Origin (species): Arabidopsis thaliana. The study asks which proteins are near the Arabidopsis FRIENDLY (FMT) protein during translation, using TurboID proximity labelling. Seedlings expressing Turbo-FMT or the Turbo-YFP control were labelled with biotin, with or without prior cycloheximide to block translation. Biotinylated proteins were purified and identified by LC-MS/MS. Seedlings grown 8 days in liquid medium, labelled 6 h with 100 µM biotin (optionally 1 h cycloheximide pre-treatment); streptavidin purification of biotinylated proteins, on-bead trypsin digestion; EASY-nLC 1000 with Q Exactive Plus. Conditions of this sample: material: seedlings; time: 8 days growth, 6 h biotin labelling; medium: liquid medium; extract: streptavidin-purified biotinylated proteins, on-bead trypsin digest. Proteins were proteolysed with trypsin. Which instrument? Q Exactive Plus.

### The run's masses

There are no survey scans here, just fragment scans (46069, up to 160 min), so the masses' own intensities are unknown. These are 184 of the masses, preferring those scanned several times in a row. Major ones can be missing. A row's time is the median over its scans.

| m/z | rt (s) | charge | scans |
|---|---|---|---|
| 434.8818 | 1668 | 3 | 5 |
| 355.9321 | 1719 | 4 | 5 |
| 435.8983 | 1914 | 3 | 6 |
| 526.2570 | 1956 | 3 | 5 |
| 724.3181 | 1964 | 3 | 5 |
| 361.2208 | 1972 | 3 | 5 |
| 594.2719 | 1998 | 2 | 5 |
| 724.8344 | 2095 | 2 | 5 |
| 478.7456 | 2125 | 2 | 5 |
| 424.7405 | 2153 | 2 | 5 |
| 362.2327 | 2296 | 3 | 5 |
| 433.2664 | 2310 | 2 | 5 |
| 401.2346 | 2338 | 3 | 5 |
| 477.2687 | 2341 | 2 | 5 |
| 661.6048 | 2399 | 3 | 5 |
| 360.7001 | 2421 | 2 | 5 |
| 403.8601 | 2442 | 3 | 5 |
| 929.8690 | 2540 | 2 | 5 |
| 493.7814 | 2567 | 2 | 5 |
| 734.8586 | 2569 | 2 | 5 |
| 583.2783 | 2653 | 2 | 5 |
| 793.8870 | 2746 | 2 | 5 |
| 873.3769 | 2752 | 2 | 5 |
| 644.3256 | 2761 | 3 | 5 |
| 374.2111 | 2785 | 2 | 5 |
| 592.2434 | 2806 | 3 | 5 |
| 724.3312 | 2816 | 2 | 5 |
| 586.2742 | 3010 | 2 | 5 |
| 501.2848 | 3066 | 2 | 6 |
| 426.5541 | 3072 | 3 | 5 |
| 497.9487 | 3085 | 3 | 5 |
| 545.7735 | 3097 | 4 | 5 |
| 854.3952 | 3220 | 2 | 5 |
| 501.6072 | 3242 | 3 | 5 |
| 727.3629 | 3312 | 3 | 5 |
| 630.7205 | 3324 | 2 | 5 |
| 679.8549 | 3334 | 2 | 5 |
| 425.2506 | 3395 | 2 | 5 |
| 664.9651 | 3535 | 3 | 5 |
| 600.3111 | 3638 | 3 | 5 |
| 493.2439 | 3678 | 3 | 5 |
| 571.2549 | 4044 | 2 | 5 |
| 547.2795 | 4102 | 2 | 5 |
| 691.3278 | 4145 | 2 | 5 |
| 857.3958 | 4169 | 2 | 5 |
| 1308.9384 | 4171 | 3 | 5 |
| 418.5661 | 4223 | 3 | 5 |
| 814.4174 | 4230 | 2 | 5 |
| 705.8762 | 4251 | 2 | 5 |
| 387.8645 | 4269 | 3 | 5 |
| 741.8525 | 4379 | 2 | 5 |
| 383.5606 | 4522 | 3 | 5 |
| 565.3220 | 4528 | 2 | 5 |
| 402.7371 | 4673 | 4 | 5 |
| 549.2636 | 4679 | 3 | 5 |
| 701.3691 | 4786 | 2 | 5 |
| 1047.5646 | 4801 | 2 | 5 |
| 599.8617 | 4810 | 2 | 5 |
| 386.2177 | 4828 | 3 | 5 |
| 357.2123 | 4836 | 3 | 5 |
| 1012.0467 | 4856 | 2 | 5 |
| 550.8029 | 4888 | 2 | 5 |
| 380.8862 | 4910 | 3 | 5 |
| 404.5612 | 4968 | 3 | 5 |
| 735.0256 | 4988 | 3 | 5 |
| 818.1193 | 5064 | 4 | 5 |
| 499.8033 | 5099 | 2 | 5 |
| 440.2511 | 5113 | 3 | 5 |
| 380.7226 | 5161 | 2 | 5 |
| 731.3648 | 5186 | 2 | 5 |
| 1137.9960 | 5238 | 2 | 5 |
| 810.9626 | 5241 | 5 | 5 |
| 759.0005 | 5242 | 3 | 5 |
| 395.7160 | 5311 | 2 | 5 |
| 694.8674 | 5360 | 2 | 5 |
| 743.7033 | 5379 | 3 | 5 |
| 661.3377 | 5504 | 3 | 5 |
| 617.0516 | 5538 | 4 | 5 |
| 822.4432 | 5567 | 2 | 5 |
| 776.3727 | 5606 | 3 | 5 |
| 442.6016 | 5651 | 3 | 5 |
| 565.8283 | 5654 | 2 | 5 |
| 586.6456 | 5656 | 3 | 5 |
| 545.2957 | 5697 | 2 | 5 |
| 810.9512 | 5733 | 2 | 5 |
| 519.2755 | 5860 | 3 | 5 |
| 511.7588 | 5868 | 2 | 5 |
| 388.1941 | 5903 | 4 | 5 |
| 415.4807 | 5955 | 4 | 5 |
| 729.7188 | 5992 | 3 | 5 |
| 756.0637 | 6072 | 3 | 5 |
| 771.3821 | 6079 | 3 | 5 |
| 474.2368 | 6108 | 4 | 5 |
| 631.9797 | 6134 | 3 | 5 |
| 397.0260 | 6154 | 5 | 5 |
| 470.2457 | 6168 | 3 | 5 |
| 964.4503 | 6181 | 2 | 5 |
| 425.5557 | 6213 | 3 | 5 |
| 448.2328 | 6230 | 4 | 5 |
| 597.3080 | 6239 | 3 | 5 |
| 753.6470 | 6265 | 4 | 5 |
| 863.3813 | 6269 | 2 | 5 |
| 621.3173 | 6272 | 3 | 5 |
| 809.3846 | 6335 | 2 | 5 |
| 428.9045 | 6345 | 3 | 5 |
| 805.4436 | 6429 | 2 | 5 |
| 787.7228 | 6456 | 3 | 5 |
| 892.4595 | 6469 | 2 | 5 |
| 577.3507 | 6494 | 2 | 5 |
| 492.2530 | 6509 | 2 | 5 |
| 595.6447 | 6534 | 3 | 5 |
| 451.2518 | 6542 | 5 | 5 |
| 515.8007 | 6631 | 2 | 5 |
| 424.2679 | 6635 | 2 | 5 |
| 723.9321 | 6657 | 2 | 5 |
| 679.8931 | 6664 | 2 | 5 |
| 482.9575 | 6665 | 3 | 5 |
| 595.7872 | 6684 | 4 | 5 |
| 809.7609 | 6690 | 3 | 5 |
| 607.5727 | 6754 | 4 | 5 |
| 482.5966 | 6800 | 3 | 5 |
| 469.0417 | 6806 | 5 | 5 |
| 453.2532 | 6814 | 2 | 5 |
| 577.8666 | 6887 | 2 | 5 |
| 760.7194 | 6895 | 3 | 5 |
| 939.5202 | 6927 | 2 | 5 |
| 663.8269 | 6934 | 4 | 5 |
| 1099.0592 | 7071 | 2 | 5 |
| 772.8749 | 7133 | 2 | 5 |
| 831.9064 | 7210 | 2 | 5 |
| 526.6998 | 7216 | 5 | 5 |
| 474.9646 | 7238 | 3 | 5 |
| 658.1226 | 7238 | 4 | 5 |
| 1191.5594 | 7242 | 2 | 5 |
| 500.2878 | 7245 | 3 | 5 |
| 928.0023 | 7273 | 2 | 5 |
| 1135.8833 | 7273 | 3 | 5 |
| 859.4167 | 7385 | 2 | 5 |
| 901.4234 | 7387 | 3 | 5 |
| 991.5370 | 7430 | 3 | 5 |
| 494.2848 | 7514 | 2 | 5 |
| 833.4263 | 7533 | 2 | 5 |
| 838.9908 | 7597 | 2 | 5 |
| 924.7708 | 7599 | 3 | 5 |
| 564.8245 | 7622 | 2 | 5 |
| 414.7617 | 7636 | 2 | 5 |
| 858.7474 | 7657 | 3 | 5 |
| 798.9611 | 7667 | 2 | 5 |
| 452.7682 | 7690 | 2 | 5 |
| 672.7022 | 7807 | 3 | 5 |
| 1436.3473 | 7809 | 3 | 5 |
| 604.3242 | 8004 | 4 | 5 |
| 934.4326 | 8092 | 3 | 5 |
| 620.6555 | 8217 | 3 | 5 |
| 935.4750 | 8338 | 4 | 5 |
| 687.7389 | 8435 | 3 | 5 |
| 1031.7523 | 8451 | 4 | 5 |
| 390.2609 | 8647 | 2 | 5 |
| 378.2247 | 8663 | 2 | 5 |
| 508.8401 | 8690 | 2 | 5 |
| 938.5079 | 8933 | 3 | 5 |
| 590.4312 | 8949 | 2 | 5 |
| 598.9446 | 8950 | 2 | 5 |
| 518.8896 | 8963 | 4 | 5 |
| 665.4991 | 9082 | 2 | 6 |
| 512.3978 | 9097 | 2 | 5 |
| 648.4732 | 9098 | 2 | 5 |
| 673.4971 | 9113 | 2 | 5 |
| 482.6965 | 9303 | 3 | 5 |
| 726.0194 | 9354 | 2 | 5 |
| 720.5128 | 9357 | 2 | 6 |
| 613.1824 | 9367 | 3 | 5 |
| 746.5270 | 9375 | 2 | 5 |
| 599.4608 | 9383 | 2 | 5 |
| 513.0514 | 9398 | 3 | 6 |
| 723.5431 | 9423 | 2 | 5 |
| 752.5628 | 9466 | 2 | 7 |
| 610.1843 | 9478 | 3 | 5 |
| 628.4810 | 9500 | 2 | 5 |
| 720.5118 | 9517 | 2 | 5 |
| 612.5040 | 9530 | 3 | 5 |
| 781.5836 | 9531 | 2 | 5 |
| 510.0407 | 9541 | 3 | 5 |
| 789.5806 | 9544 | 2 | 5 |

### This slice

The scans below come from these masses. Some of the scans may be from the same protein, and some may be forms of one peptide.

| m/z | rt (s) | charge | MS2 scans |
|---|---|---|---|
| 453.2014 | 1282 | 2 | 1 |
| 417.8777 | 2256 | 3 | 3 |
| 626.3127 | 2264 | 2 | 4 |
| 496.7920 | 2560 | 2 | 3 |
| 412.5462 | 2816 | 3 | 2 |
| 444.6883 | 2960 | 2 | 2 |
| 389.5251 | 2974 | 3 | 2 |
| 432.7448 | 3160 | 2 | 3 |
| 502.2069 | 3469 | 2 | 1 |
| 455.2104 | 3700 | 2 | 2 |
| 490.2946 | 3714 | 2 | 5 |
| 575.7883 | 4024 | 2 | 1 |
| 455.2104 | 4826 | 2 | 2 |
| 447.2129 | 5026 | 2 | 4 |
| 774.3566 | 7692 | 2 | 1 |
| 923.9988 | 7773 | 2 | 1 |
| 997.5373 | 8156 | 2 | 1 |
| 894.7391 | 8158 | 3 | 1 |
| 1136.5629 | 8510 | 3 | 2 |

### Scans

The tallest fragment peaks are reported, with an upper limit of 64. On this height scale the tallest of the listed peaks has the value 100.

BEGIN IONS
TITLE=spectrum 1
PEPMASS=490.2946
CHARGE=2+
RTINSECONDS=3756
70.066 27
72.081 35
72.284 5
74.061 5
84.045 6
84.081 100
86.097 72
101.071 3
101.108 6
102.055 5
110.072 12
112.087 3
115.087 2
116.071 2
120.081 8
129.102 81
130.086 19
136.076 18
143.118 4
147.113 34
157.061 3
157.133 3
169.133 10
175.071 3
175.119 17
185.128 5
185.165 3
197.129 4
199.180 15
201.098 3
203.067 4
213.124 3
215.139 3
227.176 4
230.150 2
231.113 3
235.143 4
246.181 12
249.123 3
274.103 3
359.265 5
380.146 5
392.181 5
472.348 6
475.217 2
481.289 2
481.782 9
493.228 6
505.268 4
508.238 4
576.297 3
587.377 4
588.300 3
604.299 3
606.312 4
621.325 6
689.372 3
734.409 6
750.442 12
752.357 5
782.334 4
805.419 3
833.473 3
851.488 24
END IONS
Fragment ions: 147.11 [y1 +K] | 246.18 [y2 +V] | 359.27 [y3 +L] | 472.35 [y4 +I] | 587.38 [y5 +D] | 750.44 [y6 +Y] | 851.49 [y7 +T] | 230.15 [b2 +KT] | 508.24 [b4 +YD] | 621.33 [b5 +I] | 734.41 [b6 +L] | 833.47 [b7 +V] | 129.10 [y1-18] | 130.09 [y1-17] | 213.12 [b2-17] | 604.30 [b5-17] | 101.11 [a1] | 481.29 [precursor-18^2] | 481.78 [precursor-17^2] | 199.18 [int(IL-28)] | 227.18 [int(IL)] | 380.15 [int(TYD)] | 392.18 [int(YDI)] | 493.23 [int(TYDI)] | 505.27 [int(YDIL)] | 72.08 [Imm-V] | 74.06 [Imm-T] | 84.08 [Imm-K-17] | 86.10 [Imm-L/I] | 136.08 [Imm-Y]
Rank 1: KTYDILVK
Estimated confidence: 0.99
Alternative assignments: none found

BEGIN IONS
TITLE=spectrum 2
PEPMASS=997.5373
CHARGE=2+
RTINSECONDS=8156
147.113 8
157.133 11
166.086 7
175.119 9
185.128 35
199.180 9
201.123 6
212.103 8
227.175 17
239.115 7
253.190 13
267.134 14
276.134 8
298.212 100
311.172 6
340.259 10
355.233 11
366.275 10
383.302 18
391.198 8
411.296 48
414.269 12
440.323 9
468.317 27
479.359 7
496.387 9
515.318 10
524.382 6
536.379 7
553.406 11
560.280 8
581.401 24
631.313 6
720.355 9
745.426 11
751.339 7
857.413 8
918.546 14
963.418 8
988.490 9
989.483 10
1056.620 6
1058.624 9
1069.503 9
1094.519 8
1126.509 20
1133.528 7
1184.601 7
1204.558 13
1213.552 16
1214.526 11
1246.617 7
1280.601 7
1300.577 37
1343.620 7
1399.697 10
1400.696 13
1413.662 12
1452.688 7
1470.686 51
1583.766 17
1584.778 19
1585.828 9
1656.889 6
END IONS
Fragment ions: 166.09 [y1 +F] | 267.13 [y2 +T] | 720.36 [y7] | 857.41 [y8 +H] | 1069.50 [y10 +PD] | 1126.51 [y11 +G] | 1213.55 [y12 +S] | 1300.58 [y13 +S] | 1413.66 [y14 +L] | 1470.69 [y15 +G] | 1583.77 [y16 +L] | 185.13 [b2 +AL] | 298.21 [b3 +L] | 411.30 [b4 +L] | 524.38 [b5 +L] | 581.40 [b6 +G] | 1656.89 [b17] | 391.20 [y4-18] | 157.13 [a2] | 383.30 [a4] | 496.39 [a5] | 553.41 [a6] | 199.18 [int(LL-28)] | 201.12 [int(LS)] | 227.18 [int(LL)] | 340.26 [int(LLL)] | 1584.78 [y16 M+1]
Rank 1: ALLLLGLSSGPDHPDVAATF
Estimated confidence: 0.99
Alternative assignments: none found

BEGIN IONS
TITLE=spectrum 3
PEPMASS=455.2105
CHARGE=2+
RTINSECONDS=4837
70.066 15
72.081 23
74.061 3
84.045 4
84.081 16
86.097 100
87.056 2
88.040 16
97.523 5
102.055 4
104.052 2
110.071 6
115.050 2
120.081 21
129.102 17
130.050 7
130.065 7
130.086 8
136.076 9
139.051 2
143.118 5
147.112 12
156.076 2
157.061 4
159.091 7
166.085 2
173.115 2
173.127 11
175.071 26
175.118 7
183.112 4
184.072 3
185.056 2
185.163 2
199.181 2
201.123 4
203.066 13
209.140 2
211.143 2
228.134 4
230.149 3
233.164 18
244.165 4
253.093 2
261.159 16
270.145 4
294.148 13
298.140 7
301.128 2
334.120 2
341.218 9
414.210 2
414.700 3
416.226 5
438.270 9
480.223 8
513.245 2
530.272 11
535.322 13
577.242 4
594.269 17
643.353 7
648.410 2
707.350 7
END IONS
Fragment ions: 147.11 [y1 +K] | 294.15 [y2 +M[+15.9949]] | 480.22 [y3 +W] | 594.27 [y4 +N] | 707.35 [y5 +L] | 203.07 [b2 +DS] | 129.10 [y1-18] | 130.09 [y1-17] | 230.15 [y2-64] | 416.23 [y3-64] | 530.27 [y4-64] | 577.24 [y4-17] | 643.35 [y5-64] | 185.06 [b2-18] | 298.14 [b3-18] | 88.04 [a1] | 175.07 [a2] | 173.13 [int(SL-28)] | 183.11 [int(SL-18)] | 201.12 [int(SL)] | 228.13 [int(LN)] | 301.13 [int(NW)] | 334.12 [int(WM[+15.9949])] | 414.21 [int(LNW)] | 84.08 [Imm-K-17] | 86.10 [Imm-L/I] | 87.06 [Imm-N] | 104.05 [Imm-M] | 159.09 [Imm-W]
Rank 1: DSLNWM[+15.9949]K
Estimated confidence: 0.99
Alternative assignments: none found
Likely interfering peptide: IFLPPPPK, charge 2, m/z 454.78; its peaks: 244.17 [y2] | 261.16 [b2] | 341.22 [y3] | 438.27 [y4] | 535.32 [y5] | 648.41 [y6]

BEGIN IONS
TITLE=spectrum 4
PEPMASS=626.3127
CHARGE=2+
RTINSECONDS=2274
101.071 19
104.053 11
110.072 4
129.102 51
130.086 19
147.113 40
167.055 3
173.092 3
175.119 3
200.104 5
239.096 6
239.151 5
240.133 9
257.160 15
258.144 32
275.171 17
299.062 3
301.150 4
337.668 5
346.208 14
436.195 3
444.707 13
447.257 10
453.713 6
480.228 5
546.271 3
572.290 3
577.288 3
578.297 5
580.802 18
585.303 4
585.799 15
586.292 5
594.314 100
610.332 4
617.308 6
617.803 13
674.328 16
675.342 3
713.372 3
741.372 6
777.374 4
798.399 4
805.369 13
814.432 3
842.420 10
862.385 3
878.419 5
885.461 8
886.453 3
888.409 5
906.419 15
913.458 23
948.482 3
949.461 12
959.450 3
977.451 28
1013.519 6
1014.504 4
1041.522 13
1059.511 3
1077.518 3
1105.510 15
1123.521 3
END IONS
Fragment ions: 147.11 [y1 +K] | 275.17 [y2 +Q] | 346.21 [y3 +A] | 447.26 [y4 +T] | 578.30 [y5 +M] | 948.48 [y8 +ELQ] | 546.27 [b4] | 674.33 [b5 +Q] | 337.67 [b5^2] | 805.37 [b6 +M] | 906.42 [b7 +T] | 453.71 [b7^2] | 977.45 [b8 +A] | 1105.51 [b9 +Q] | 129.10 [y1-18] | 130.09 [y1-17] | 257.16 [y2-18] | 258.14 [y2-17] | 610.33 [b5-64] | 741.37 [b6-64] | 842.42 [b7-64] | 888.41 [b7-18] | 444.71 [b7-18^2] | 913.46 [b8-64] | 959.45 [b8-18] | 480.23 [b8-18^2] | 777.37 [a6] | 878.42 [a7] | 949.46 [a8] | 1077.52 [a9] | 594.31 [precursor-64^2] | 617.31 [precursor-18^2] | 617.80 [precursor-17^2] | 173.09 [int(TA)] | 200.10 [int(AQ)] | 301.15 [int(TAQ)] | 101.07 [Imm-Q] | 104.05 [Imm-M]
Rank 1: M[+15.9949]RELQMTAQK
Estimated confidence: 0.99
Alternative assignments: none found

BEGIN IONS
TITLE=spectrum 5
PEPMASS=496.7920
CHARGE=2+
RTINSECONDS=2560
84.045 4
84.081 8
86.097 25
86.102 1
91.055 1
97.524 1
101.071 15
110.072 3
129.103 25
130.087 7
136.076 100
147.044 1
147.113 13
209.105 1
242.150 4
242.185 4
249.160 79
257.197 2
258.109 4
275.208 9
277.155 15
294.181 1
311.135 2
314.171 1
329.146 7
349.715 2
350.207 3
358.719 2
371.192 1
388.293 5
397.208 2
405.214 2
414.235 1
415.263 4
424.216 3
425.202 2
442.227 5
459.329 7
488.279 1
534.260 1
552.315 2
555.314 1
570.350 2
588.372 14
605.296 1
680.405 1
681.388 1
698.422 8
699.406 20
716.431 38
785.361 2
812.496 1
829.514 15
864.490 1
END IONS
Fragment ions: 147.11 [y1 +K] | 275.21 [y2 +K] | 388.29 [y3 +L] | 459.33 [y4 +A] | 588.37 [y5 +E] | 716.43 [y6 +Q] | 358.72 [y6^2] | 829.51 [y7 +L] | 415.26 [y7^2] | 277.16 [b2 +YL] | 405.21 [b3 +Q] | 534.26 [b4 +E] | 605.30 [b5 +A] | 129.10 [y1-18] | 130.09 [y1-17] | 257.20 [y2-18] | 698.42 [y6-18] | 699.41 [y6-17] | 349.72 [y6-18^2] | 350.21 [y6-17^2] | 812.50 [y7-17] | 249.16 [a2] | 488.28 [precursor-17^2] | 242.15 [int(LQ)] | 242.19 [int(LK)] | 258.11 [int(QE)] | 311.14 [int(QEA-18)] | 314.17 [int(EAL)] | 329.15 [int(QEA)] | 371.19 [int(LQE)] | 442.23 [int(LQEA)] | 84.05 [Imm-E-18] | 84.08 [Imm-K-17] | 86.10 [Imm-L/I] | 101.07 [Imm-Q] | 136.08 [Imm-Y]
Rank 1: YLQEALKK
Estimated confidence: 0.99
Alternative assignments: none found

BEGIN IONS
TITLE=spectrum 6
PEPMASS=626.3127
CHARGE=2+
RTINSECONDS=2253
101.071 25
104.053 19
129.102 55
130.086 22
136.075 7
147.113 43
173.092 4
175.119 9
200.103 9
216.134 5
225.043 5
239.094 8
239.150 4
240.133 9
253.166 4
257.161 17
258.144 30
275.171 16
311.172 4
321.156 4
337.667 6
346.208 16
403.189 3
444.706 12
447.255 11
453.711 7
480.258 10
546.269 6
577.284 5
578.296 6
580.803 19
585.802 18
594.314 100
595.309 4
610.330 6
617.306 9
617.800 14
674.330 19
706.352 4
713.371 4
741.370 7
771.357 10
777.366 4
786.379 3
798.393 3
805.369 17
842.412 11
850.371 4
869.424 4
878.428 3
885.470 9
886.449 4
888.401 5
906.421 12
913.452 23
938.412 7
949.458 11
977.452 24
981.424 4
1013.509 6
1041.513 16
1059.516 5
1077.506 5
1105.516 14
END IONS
Same precursor as scan 4 and at about the same time. Recurring here: that scan's b7^2, b8, b9, y1, y2, y3, y4 and y5.
Fragment ions: 147.11 [y1 +K] | 275.17 [y2 +Q] | 346.21 [y3 +A] | 447.26 [y4 +T] | 578.30 [y5 +M] | 706.35 [y6 +Q] | 546.27 [b4] | 674.33 [b5 +Q] | 337.67 [b5^2] | 805.37 [b6 +M] | 403.19 [b6^2] | 906.42 [b7 +T] | 453.71 [b7^2] | 977.45 [b8 +A] | 1105.52 [b9 +Q] | 129.10 [y1-18] | 130.09 [y1-17] | 257.16 [y2-18] | 258.14 [y2-17] | 610.33 [b5-64] | 741.37 [b6-64] | 888.40 [b7-18] | 444.71 [b7-18^2] | 913.45 [b8-64] | 1041.51 [b9-64] | 949.46 [a8] | 594.31 [precursor-64^2] | 617.31 [precursor-18^2] | 617.80 [precursor-17^2] | 101.07 [Imm-Q] | 104.05 [Imm-M]
Rank 1: M[+15.9949]RELQMTAQK
Estimated confidence: 0.99
Alternative assignments: none found

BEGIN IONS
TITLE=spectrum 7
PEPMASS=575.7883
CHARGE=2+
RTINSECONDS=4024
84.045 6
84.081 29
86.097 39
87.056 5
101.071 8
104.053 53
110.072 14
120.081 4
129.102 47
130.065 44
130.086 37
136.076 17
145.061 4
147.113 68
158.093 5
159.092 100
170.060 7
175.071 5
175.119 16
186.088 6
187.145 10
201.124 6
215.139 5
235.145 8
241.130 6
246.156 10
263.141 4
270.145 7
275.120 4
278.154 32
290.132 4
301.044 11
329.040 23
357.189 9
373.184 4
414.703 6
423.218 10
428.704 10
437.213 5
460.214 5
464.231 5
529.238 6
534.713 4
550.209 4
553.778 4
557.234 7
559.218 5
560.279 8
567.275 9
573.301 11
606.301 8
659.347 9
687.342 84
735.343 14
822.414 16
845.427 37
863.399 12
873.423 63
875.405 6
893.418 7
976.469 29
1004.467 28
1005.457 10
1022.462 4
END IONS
Fragment ions: 147.11 [y1 +K] | 278.15 [y2 +M] | 464.23 [y3 +W] | 893.42 [y7] | 373.18 [b3 +TRD] | 460.21 [b4 +S] | 573.30 [b5 +L] | 687.34 [b6 +N] | 873.42 [b7 +W] | 437.21 [b7^2] | 1004.47 [b8 +M] | 129.10 [y1-18] | 130.09 [y1-17] | 875.41 [y7-18] | 241.13 [b2-17] | 428.70 [b7-17^2] | 659.35 [a6] | 845.43 [a7] | 976.47 [a8] | 567.28 [precursor-17^2] | 201.12 [int(SL)] | 84.08 [Imm-K-17] | 86.10 [Imm-L/I] | 87.06 [Imm-N] | 104.05 [Imm-M] | 159.09 [Imm-W]
Rank 1: TRDSLNWMK
Estimated confidence: 0.99
Alternative assignments: none found

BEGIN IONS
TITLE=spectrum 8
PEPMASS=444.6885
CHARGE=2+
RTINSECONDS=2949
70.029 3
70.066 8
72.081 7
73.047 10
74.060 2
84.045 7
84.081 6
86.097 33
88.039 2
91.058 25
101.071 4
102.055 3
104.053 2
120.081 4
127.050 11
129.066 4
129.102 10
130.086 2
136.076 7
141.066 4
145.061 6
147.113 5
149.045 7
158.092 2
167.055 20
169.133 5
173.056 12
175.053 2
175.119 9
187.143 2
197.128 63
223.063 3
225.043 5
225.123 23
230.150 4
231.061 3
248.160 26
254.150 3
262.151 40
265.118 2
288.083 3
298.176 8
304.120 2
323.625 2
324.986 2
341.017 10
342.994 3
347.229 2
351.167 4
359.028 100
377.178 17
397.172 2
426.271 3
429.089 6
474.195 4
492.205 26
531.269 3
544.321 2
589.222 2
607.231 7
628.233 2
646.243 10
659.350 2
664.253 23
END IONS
Fragment ions: 175.12 [y1 +R] | 262.15 [y2 +S] | 377.18 [y3 +D] | 492.21 [y4 +D] | 607.23 [y5 +D] | 304.12 [y5^2] | 664.25 [y6 +G] | 225.12 [b2 +[-17.0265]-QL] | 397.17 [b4 +GD] | 158.09 [y1-17] | 474.20 [y4-18] | 589.22 [y5-18] | 646.24 [y6-18] | 323.63 [y6-18^2] | 265.12 [b3-17] | 84.05 [a1] | 197.13 [a2] | 254.15 [a3] | 145.06 [int(GD-28)] | 173.06 [int(GD)] | 231.06 [int(DD)] | 288.08 [int(GDD)] | 86.10 [Imm-L/I] | 88.04 [Imm-D] | 101.07 [Imm-Q]
Rank 1: [-17.0265]-QLGDDDSR
Estimated confidence: 0.99
Alternative assignments: none found

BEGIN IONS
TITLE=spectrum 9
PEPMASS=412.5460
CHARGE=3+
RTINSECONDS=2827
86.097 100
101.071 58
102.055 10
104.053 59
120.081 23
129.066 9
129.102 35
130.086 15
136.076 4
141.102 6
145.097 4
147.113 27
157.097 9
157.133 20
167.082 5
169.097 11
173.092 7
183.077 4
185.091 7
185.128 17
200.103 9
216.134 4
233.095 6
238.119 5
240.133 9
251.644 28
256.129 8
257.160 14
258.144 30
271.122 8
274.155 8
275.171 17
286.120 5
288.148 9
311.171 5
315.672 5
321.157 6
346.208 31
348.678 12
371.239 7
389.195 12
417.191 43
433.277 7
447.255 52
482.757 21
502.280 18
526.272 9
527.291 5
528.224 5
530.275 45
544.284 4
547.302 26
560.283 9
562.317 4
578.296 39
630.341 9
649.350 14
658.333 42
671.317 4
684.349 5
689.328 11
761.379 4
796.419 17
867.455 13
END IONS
Compared with scan 4, this peptide measures about 15.99 Da lighter. Recurring here: that scan's y1, y2, y3, y4 and y5. Shifted by that mass: scan 4's b4 to 530.28, b5 to 658.33.
Fragment ions: 147.11 [y1 +K] | 275.17 [y2 +Q] | 346.21 [y3 +A] | 447.26 [y4 +T] | 578.30 [y5 +M] | 288.15 [b2 +MR] | 417.19 [b3 +E] | 530.28 [b4 +L] | 658.33 [b5 +Q] | 129.10 [y1-18] | 130.09 [y1-17] | 257.16 [y2-18] | 258.14 [y2-17] | 560.28 [y5-18] | 689.33 [y6-17] | 544.28 [y9-17^2] | 271.12 [b2-17] | 321.16 [b5-17^2] | 389.20 [a3] | 502.28 [a4] | 630.34 [a5] | 145.10 [int(TA-28)] | 173.09 [int(TA)] | 200.10 [int(AQ)] | 233.10 [int(MT)] | 527.29 [int(RELQ)] | 86.10 [Imm-L/I] | 101.07 [Imm-Q] | 102.06 [Imm-E] | 104.05 [Imm-M]
Rank 1: MRELQMTAQK
Estimated confidence: 0.99
Alternative assignments: none found
Likely interfering peptide: LASPAFSEASKK, charge 3, m/z 412.56; its peaks: 185.13 [b2] | 433.28 [y4] | 562.32 [y5] | 649.35 [y6] | 796.42 [y7] | 867.46 [y8]

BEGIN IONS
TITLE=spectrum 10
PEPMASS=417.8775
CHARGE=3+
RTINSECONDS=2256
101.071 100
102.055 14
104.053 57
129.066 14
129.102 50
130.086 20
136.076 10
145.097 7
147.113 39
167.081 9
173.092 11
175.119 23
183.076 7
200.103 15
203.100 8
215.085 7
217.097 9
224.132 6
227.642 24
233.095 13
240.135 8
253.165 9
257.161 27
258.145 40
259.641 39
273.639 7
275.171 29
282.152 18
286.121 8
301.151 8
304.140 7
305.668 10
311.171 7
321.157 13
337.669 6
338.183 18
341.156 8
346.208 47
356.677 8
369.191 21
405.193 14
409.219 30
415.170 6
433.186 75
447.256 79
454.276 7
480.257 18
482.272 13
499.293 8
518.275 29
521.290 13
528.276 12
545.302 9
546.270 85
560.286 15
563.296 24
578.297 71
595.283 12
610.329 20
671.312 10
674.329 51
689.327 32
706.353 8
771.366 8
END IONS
The same neutral mass as scan 4, in a different charge state and at about the same time. Recurring here: scan 4's b4, b5, b5^2, y1, y2, y3, y4 and y5.
Fragment ions: 147.11 [y1 +K] | 275.17 [y2 +Q] | 346.21 [y3 +A] | 447.26 [y4 +T] | 224.13 [y4^2] | 578.30 [y5 +M] | 706.35 [y6 +Q] | 304.14 [b2 +M[+15.9949]R] | 433.19 [b3 +E] | 217.10 [b3^2] | 546.27 [b4 +L] | 273.64 [b4^2] | 674.33 [b5 +Q] | 337.67 [b5^2] | 129.10 [y1-18] | 130.09 [y1-17] | 257.16 [y2-18] | 258.15 [y2-17] | 560.29 [y5-18] | 689.33 [y6-17] | 369.19 [b3-64] | 482.27 [b4-64] | 610.33 [b5-64] | 405.19 [a3] | 518.28 [a4] | 145.10 [int(TA-28)] | 173.09 [int(TA)] | 200.10 [int(AQ)] | 215.09 [int(MT-18)] | 233.10 [int(MT)] | 301.15 [int(TAQ)] | 101.07 [Imm-Q] | 102.06 [Imm-E] | 104.05 [Imm-M]
Rank 1: M[+15.9949]RELQMTAQK
Estimated confidence: 0.99
Alternative assignments: none found

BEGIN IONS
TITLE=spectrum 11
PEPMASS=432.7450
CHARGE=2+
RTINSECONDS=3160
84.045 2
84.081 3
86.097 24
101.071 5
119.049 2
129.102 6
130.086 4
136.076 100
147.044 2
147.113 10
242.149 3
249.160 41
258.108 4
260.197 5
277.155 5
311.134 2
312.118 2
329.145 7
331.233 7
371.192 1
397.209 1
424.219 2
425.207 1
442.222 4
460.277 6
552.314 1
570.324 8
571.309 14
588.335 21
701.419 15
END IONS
Relative to scan 5, this peptide measures about 128.09 Da lighter. Recurring here: that scan's b2 and y1. Shifted by that mass: scan 5's y3 to 260.20 (y2 here), y4 to 331.23 (y3 here), y5 to 460.28 (y4 here), y6 to 588.34 (y5 here), y7 to 701.42 (y6 here).
Fragment ions: 147.11 [y1 +K] | 260.20 [y2 +L] | 331.23 [y3 +A] | 460.28 [y4 +E] | 588.34 [y5 +Q] | 701.42 [y6 +L] | 277.16 [b2 +YL] | 129.10 [y1-18] | 130.09 [y1-17] | 570.32 [y5-18] | 571.31 [y5-17] | 249.16 [a2] | 242.15 [int(LQ)] | 258.11 [int(QE)] | 311.13 [int(QEA-18)] | 329.15 [int(QEA)] | 371.19 [int(LQE)] | 84.05 [Imm-E-18] | 84.08 [Imm-K-17] | 86.10 [Imm-L/I] | 101.07 [Imm-Q] | 136.08 [Imm-Y]
Rank 1: YLQEALK
Estimated confidence: 0.99
Alternative assignments: none found

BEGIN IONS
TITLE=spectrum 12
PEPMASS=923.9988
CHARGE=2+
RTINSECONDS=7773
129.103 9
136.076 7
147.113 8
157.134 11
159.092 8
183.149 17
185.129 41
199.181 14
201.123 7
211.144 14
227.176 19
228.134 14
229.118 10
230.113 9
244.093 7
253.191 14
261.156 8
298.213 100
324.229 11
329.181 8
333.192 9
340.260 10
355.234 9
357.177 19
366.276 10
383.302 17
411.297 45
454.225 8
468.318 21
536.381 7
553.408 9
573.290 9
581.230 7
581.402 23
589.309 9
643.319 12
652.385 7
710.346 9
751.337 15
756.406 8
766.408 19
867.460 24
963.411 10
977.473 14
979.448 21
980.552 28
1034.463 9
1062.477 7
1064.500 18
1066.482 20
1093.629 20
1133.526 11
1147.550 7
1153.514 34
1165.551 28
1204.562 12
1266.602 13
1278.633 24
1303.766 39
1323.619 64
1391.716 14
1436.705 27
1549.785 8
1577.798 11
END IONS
Against scan 2, the neutral mass is about 147.08 Da lighter. Recurring here: that scan's b2, b3, b4 and b6. Moved by the same mass: scan 2's y7 to 573.29 (y6 here), y8 to 710.35 (y7 here), y11 to 979.45 (y10 here), y12 to 1066.48 (y11 here), y13 to 1153.51 (y12 here).
Fragment ions: 573.29 [y6] | 710.35 [y7 +H] | 979.45 [y10 +GPD] | 1066.48 [y11 +S] | 1153.51 [y12 +S] | 1266.60 [y13 +L] | 1323.62 [y14 +G] | 1436.71 [y15 +L] | 1549.79 [y16 +L] | 185.13 [b2 +AL] | 298.21 [b3 +L] | 411.30 [b4 +L] | 581.40 [b6 +LG] | 157.13 [a2] | 383.30 [a4] | 553.41 [a6] | 340.26 [int(LLL)] | 357.18 [int(DVAA)]
Rank 1: ALLLLGLSSGPDHPDVAAT
Estimated confidence: 0.99
Alternative assignments: none found

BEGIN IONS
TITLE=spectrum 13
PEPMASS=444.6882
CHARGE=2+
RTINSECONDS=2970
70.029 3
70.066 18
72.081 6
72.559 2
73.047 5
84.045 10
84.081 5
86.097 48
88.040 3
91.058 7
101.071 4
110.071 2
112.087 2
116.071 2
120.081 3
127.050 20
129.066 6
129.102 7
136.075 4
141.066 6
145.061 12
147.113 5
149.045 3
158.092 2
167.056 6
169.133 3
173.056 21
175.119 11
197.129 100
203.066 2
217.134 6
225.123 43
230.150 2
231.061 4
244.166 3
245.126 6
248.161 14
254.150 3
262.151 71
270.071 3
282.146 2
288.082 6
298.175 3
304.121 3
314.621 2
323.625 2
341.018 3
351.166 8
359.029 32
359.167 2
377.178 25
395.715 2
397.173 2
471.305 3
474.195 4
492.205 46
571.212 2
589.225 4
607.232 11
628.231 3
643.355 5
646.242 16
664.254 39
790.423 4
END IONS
The same precursor as scan 8 and at about the same time. The peaks in common include that scan's b4, y1, y2, y3, y4, y5, y5^2 and y6.
Fragment ions: 175.12 [y1 +R] | 262.15 [y2 +S] | 377.18 [y3 +D] | 492.21 [y4 +D] | 607.23 [y5 +D] | 304.12 [y5^2] | 664.25 [y6 +G] | 225.12 [b2 +[-17.0265]-QL] | 282.15 [b3 +G] | 397.17 [b4 +D] | 158.09 [y1-17] | 245.13 [y2-17] | 359.17 [y3-18] | 474.20 [y4-18] | 589.23 [y5-18] | 646.24 [y6-18] | 323.63 [y6-18^2] | 84.05 [a1] | 197.13 [a2] | 254.15 [a3] | 145.06 [int(GD-28)] | 173.06 [int(GD)] | 203.07 [int(DS)] | 231.06 [int(DD)] | 288.08 [int(GDD)] | 86.10 [Imm-L/I] | 88.04 [Imm-D] | 101.07 [Imm-Q] | 112.09 [Imm-R-17]
Rank 1: [-17.0265]-QLGDDDSR
Estimated confidence: 0.99
Alternative assignments: none found

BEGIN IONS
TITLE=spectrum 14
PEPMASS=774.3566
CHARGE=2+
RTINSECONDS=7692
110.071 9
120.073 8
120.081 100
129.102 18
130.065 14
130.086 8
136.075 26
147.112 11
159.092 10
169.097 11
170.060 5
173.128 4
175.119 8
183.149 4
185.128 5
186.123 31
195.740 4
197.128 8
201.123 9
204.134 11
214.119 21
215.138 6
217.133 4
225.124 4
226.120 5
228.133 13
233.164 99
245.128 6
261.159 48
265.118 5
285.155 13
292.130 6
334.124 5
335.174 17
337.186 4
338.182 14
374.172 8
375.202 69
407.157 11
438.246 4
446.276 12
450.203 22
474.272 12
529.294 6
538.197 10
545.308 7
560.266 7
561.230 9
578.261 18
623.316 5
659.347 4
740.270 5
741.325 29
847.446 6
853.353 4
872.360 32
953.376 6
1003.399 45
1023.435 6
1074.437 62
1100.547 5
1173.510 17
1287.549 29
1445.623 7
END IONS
Fragment ions: 147.11 [y1 +K] | 204.13 [y2 +G] | 335.17 [y3 +M] | 450.20 [y4 +D] | 578.26 [y5 +Q] | 741.33 [y6 +Y] | 872.36 [y7 +M] | 1003.40 [y8 +M] | 1074.44 [y9 +A] | 1173.51 [y10 +V] | 1287.55 [y11 +N] | 261.16 [b2 +FI] | 375.20 [b3 +N] | 474.27 [b4 +V] | 545.31 [b5 +A] | 129.10 [y1-18] | 130.09 [y1-17] | 186.12 [y2-18] | 561.23 [y5-17] | 233.16 [a2] | 446.28 [a4] | 214.12 [int(NV)] | 228.13 [int(IN)] | 285.16 [int(NVA)] | 292.13 [int(YQ)] | 334.12 [int(AMM)] | 407.16 [int(YQD)] | 538.20 [int(MYQD)] | 120.08 [Imm-F] | 136.08 [Imm-Y]
Rank 1: FINVAMMYQDMGK
Estimated confidence: 0.99
Alternative assignments: none found

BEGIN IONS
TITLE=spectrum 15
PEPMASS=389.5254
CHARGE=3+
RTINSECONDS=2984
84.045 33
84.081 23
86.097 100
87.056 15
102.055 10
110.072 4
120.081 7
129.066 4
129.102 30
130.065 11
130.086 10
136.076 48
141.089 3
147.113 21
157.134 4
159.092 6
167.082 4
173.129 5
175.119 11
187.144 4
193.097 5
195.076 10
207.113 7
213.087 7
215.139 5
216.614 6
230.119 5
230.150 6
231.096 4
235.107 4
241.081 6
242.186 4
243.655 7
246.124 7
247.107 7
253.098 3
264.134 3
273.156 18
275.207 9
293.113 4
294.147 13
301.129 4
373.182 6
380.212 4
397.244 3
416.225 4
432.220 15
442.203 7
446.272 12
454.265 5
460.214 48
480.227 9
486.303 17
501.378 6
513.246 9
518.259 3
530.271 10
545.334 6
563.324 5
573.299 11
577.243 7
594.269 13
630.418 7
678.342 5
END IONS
Against scan 7, this peptide measures about 15.99 Da heavier. Recurring here: scan 7's b3, b4, b5 and y1. Moved by the same mass: that scan's y2 to 294.15, y3 to 480.23.
Fragment ions: 147.11 [y1 +K] | 294.15 [y2 +M[+15.9949]] | 480.23 [y3 +W] | 594.27 [y4 +N] | 373.18 [b3 +TRD] | 460.21 [b4 +S] | 573.30 [b5 +L] | 129.10 [y1-18] | 130.09 [y1-17] | 230.15 [y2-64] | 416.23 [y3-64] | 530.27 [y4-64] | 577.24 [y4-17] | 442.20 [b4-18] | 432.22 [a4] | 84.08 [Imm-K-17] | 86.10 [Imm-L/I] | 87.06 [Imm-N] | 159.09 [Imm-W]
Rank 1: TRDSLNWM[+15.9949]K
Estimated confidence: 0.99
Alternative assignments: none found

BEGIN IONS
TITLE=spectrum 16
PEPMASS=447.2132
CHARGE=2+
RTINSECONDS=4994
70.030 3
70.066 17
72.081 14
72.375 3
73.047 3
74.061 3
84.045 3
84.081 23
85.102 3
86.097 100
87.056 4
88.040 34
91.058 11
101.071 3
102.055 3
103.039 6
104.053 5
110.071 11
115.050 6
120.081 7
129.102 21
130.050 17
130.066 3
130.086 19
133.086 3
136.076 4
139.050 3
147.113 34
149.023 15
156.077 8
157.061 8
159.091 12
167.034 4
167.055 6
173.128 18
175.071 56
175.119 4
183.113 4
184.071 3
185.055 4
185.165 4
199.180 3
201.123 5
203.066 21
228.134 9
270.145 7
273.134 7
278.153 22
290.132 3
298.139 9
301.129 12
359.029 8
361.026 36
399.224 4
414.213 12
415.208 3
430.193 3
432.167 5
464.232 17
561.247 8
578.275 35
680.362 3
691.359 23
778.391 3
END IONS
Against scan 3, the neutral mass is about 15.99 Da lighter. Recurring here: scan 3's b2 and y1. Moved by the same mass: that scan's y2 to 278.15, y3 to 464.23, y4 to 578.28, y5 to 691.36.
Fragment ions: 147.11 [y1 +K] | 278.15 [y2 +M] | 464.23 [y3 +W] | 578.28 [y4 +N] | 691.36 [y5 +L] | 778.39 [y6 +S] | 203.07 [b2 +DS] | 430.19 [b4 +LN] | 129.10 [y1-18] | 130.09 [y1-17] | 561.25 [y4-17] | 185.06 [b2-18] | 298.14 [b3-18] | 88.04 [a1] | 175.07 [a2] | 173.13 [int(SL-28)] | 183.11 [int(SL-18)] | 201.12 [int(SL)] | 228.13 [int(LN)] | 273.13 [int(NW-28)] | 301.13 [int(NW)] | 414.21 [int(LNW)] | 432.17 [int(NWM)] | 84.08 [Imm-K-17] | 86.10 [Imm-L/I] | 87.06 [Imm-N] | 104.05 [Imm-M] | 159.09 [Imm-W]
Rank 1: DSLNWMK
Estimated confidence: 0.99
Alternative assignments: none found

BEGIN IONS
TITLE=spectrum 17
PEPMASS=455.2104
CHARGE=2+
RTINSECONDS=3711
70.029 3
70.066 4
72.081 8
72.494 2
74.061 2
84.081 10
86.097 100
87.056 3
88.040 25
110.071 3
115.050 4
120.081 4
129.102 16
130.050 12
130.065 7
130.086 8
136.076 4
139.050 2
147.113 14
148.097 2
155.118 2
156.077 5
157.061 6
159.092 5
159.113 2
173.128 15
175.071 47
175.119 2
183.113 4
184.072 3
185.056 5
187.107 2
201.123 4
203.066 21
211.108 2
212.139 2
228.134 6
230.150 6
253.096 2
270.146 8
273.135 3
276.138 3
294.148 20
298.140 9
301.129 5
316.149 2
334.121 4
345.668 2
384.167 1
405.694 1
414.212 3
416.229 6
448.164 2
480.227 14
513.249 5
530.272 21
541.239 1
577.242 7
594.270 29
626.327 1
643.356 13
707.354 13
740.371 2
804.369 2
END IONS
Same precursor as scan 3, but 19 min earlier. Recurring here: that scan's b2, y1, y2, y3, y4 and y5.
Fragment ions: 147.11 [y1 +K] | 294.15 [y2 +M[+15.9949]] | 480.23 [y3 +W] | 594.27 [y4 +N] | 707.35 [y5 +L] | 203.07 [b2 +DS] | 316.15 [b3 +L] | 129.10 [y1-18] | 130.09 [y1-17] | 230.15 [y2-64] | 276.14 [y2-18] | 416.23 [y3-64] | 530.27 [y4-64] | 577.24 [y4-17] | 643.36 [y5-64] | 345.67 [y5-17^2] | 185.06 [b2-18] | 298.14 [b3-18] | 88.04 [a1] | 175.07 [a2] | 173.13 [int(SL-28)] | 183.11 [int(SL-18)] | 201.12 [int(SL)] | 228.13 [int(LN)] | 273.14 [int(NW-28)] | 301.13 [int(NW)] | 334.12 [int(WM[+15.9949])] | 414.21 [int(LNW)] | 448.16 [int(NWM[+15.9949])] | 84.08 [Imm-K-17] | 86.10 [Imm-L/I] | 87.06 [Imm-N] | 159.09 [Imm-W]
Rank 1: DSLNWM[+15.9949]K
Estimated confidence: 0.99
Alternative assignments: none found

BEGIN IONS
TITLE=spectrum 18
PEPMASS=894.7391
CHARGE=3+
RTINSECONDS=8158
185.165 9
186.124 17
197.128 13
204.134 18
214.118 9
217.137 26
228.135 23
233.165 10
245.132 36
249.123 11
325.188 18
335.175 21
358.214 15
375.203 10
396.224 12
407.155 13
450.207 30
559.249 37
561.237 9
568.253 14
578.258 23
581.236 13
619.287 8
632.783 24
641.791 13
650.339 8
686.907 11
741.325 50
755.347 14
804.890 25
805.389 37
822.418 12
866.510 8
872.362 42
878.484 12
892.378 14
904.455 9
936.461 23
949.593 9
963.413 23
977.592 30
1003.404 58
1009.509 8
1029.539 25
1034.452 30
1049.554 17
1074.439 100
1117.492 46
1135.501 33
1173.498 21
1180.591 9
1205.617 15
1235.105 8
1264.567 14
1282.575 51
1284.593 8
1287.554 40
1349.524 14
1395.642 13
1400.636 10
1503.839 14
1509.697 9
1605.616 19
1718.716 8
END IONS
Relative to scan 14, this peptide measures about 1134.50 Da heavier. Recurring here: that scan's y4, y5, y6, y7, y8, y9, y10 and y11. Shifted by that mass: scan 14's b2 to 1395.64 (b14 here), b3 to 1509.70 (b15 here).
Fragment ions: 204.13 [y2 +GK] | 335.18 [y3 +M] | 450.21 [y4 +D] | 578.26 [y5 +Q] | 741.33 [y6 +Y] | 872.36 [y7 +M] | 1003.40 [y8 +M] | 1074.44 [y9 +A] | 1173.50 [y10 +V] | 1287.55 [y11 +N] | 1400.64 [y12 +I] | 581.24 [b6] | 892.38 [b9 +PDV] | 963.41 [b10 +A] | 1034.45 [b11 +A] | 1135.50 [b12 +T] | 568.25 [b12^2] | 1282.58 [b13 +F] | 641.79 [b13^2] | 1395.64 [b14 +I] | 1509.70 [b15 +N] | 755.35 [b15^2] | 804.89 [b16^2 +V] | 186.12 [y2-18] | 561.24 [y5-17] | 1117.49 [b12-18] | 559.25 [b12-18^2] | 1264.57 [b13-18] | 632.78 [b13-18^2] | 214.12 [int(NV)] | 228.14 [int(IN)] | 249.12 [int(TF)] | 375.20 [int(FIN)] | 407.16 [int(YQD)] | 805.39 [b16^2 M+1]
Rank 1: SSGPDHPDVAATFINVAMMYQDMGK
Estimated confidence: 0.99
Alternative assignments: none found

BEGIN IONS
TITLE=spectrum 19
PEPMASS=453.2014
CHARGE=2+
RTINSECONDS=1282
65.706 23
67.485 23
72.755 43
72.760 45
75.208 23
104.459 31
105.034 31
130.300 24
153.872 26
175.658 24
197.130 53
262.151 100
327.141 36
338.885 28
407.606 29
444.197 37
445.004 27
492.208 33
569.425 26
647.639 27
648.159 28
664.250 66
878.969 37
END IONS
Against scan 8, the neutral mass is about 17.03 Da heavier. Recurring here: that scan's y2, y4 and y6.
Fragment ions: 262.15 [y2 +SR] | 492.21 [y4 +DD] | 664.25 [y6 +GD] | 444.20 [precursor-18^2]
Rank 1: QLGDDDSR
Estimated confidence: 0.90
Alternative assignments: none found

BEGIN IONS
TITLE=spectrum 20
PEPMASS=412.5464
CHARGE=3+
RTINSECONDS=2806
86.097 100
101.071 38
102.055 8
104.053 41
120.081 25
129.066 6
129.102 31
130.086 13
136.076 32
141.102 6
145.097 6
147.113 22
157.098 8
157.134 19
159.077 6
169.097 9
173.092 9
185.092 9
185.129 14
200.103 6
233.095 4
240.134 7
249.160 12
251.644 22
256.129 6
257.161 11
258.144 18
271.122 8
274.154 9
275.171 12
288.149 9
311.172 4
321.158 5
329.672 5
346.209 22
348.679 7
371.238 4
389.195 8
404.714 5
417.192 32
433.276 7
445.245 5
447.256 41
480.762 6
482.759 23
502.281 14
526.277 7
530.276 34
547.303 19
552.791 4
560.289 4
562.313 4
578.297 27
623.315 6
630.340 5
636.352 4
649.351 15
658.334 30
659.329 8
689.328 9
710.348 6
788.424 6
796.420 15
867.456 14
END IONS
Same precursor as scan 9 and at about the same time. Recurring here: that scan's b3, b4, b5, y1, y2, y3, y4 and y5.
Fragment ions: 147.11 [y1 +K] | 275.17 [y2 +Q] | 346.21 [y3 +A] | 447.26 [y4 +T] | 578.30 [y5 +M] | 552.79 [y9^2] | 288.15 [b2 +MR] | 417.19 [b3 +E] | 530.28 [b4 +L] | 658.33 [b5 +Q] | 329.67 [b5^2] | 129.10 [y1-18] | 130.09 [y1-17] | 257.16 [y2-18] | 258.14 [y2-17] | 560.29 [y5-18] | 689.33 [y6-17] | 271.12 [b2-17] | 321.16 [b5-17^2] | 389.20 [a3] | 502.28 [a4] | 630.34 [a5] | 145.10 [int(TA-28)] | 173.09 [int(TA)] | 200.10 [int(AQ)] | 233.10 [int(MT)] | 86.10 [Imm-L/I] | 101.07 [Imm-Q] | 102.06 [Imm-E] | 104.05 [Imm-M]
Rank 1: MRELQMTAQK
Estimated confidence: 0.99
Alternative assignments: none found
Likely interfering peptide: LASPAFSEASKK, charge 3, m/z 412.56; its peaks: 185.13 [b2] | 433.28 [y4] | 649.35 [y6] | 796.42 [y7] | 867.46 [y8]

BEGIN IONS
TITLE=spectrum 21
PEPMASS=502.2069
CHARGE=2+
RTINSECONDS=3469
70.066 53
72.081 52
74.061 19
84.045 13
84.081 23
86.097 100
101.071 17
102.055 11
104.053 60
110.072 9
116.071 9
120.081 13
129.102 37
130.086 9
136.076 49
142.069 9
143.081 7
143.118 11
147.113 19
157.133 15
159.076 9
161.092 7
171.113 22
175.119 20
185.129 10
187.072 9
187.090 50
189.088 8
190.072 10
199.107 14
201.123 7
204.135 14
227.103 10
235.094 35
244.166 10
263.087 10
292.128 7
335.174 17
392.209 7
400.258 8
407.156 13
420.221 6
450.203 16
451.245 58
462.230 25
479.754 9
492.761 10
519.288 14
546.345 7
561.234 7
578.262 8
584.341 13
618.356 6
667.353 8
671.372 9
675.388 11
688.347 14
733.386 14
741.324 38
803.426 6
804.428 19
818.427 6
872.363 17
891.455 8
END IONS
Relative to scan 14, the neutral mass is about 544.30 Da lighter. The peaks in common include scan 14's y1, y2, y3, y4, y5, y6 and y7.
Fragment ions: 147.11 [y1 +K] | 204.14 [y2 +G] | 335.17 [y3 +M] | 450.20 [y4 +D] | 578.26 [y5 +Q] | 741.32 [y6 +Y] | 872.36 [y7 +M] | 263.09 [b2 +MM] | 129.10 [y1-18] | 130.09 [y1-17] | 561.23 [y5-17] | 235.09 [a2] | 407.16 [int(YQD)] | 84.05 [Imm-Q-17] | 84.08 [Imm-K-17] | 101.07 [Imm-Q] | 104.05 [Imm-M] | 136.08 [Imm-Y]
Rank 1: MMYQDMGK
Estimated confidence: 0.99
Alternative assignments: none found

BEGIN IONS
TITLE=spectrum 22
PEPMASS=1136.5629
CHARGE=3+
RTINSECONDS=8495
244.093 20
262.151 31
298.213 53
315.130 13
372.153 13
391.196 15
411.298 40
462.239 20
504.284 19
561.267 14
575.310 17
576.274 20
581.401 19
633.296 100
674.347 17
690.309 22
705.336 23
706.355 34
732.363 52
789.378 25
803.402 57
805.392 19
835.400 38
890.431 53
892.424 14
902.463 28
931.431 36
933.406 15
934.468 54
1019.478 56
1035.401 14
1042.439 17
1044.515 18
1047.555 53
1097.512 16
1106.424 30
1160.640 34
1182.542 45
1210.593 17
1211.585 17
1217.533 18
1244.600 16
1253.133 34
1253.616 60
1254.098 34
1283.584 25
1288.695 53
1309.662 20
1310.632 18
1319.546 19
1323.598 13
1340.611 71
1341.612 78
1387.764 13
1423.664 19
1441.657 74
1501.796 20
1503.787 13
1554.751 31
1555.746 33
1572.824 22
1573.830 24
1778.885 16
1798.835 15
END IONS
Fragment ions: 1035.40 [y8] | 1106.42 [y9 +A] | 1319.55 [y11 +NV] | 1555.75 [y29^2] | 298.21 [b3 +ALL] | 411.30 [b4 +L] | 581.40 [b6 +LG] | 1042.44 [y9-64]
Rank 1: ALLLLGLSSGPDHPDVAATFINVAMM[+15.9949]YQDM[+15.9949]GK
Estimated confidence: 0.25
Alternative assignments: ALLLLGLSSGPDHPDVAATFINVAM[+15.9949]MYQDM[+15.9949]GK, probability 0.20; ALLLLGLSSGPDHPDVAATFINVAM[+15.9949]M[+15.9949]YQDMGK, probability 0.15
Localization is not certain.

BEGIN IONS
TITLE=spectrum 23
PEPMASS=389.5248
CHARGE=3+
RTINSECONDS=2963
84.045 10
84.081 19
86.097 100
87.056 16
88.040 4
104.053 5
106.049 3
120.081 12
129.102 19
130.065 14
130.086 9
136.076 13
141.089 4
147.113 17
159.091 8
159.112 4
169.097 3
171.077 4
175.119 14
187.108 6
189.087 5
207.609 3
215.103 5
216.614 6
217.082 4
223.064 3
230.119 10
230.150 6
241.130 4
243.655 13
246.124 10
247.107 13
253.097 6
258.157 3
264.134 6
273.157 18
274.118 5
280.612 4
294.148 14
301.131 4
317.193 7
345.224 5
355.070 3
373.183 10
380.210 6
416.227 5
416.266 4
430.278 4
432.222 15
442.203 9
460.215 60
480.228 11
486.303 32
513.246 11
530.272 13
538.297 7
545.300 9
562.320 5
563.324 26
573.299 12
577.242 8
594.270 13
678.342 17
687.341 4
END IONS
The same precursor as scan 15 and at about the same time. Recurring here: that scan's b3, b4, b5, y1, y2, y3 and y4.
Fragment ions: 147.11 [y1 +K] | 294.15 [y2 +M[+15.9949]] | 480.23 [y3 +W] | 594.27 [y4 +N] | 258.16 [b2 +TR] | 373.18 [b3 +D] | 460.22 [b4 +S] | 573.30 [b5 +L] | 687.34 [b6 +N] | 129.10 [y1-18] | 130.09 [y1-17] | 230.15 [y2-64] | 416.23 [y3-64] | 530.27 [y4-64] | 577.24 [y4-17] | 241.13 [b2-17] | 442.20 [b4-18] | 432.22 [a4] | 545.30 [a5] | 301.13 [int(NW)] | 84.08 [Imm-K-17] | 86.10 [Imm-L/I] | 87.06 [Imm-N] | 88.04 [Imm-D] | 104.05 [Imm-M] | 159.09 [Imm-W]
Rank 1: TRDSLNWM[+15.9949]K
Estimated confidence: 0.99
Alternative assignments: none found

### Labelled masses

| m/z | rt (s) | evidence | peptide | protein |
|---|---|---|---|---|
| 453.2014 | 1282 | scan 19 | QLGDDDSR | FMT |
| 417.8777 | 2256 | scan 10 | M[+15.9949]RELQMTAQK | FMT |
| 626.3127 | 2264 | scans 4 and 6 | M[+15.9949]RELQMTAQK | FMT |
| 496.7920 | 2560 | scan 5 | YLQEALKK | FMT |
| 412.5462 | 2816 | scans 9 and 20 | MRELQMTAQK | FMT |
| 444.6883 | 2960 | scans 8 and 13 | [-17.0265]-QLGDDDSR | FMT |
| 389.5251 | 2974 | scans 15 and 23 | TRDSLNWM[+15.9949]K | FMT |
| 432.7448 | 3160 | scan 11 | YLQEALK | FMT |
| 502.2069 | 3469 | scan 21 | MMYQDMGK | FMT |
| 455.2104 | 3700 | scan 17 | DSLNWM[+15.9949]K | FMT |
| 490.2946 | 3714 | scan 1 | KTYDILVK | FMT |
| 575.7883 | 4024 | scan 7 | TRDSLNWMK | FMT |
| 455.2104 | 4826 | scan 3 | DSLNWM[+15.9949]K | FMT |
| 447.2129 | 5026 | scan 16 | DSLNWMK | FMT |
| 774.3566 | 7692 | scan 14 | FINVAMMYQDMGK | FMT |
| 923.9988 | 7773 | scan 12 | ALLLLGLSSGPDHPDVAAT | FMT |
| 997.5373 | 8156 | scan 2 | ALLLLGLSSGPDHPDVAATF | FMT |
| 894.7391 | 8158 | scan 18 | SSGPDHPDVAATFINVAMMYQDMGK | FMT |
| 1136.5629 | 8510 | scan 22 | ALLLLGLSSGPDHPDVAATFINVAMM[+15.9949]YQDM[+15.9949]GK (only a guess) | FMT, if the peptide is right |

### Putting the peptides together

- Scans 1, 2, 3, 4, 5, 6, 7, 8, 9, 10, 11, 12, 13, 14, 15, 16, 17, 18, 19, 20, 21 and 23: 12 peptides of Clustered mitochondria protein (FMT, F4J5S1). These scans cover residues 1135-1166, 1173-1180, 1218-1242 and 1246-1255 of its 1407 residues. Scan 22 may belong here too.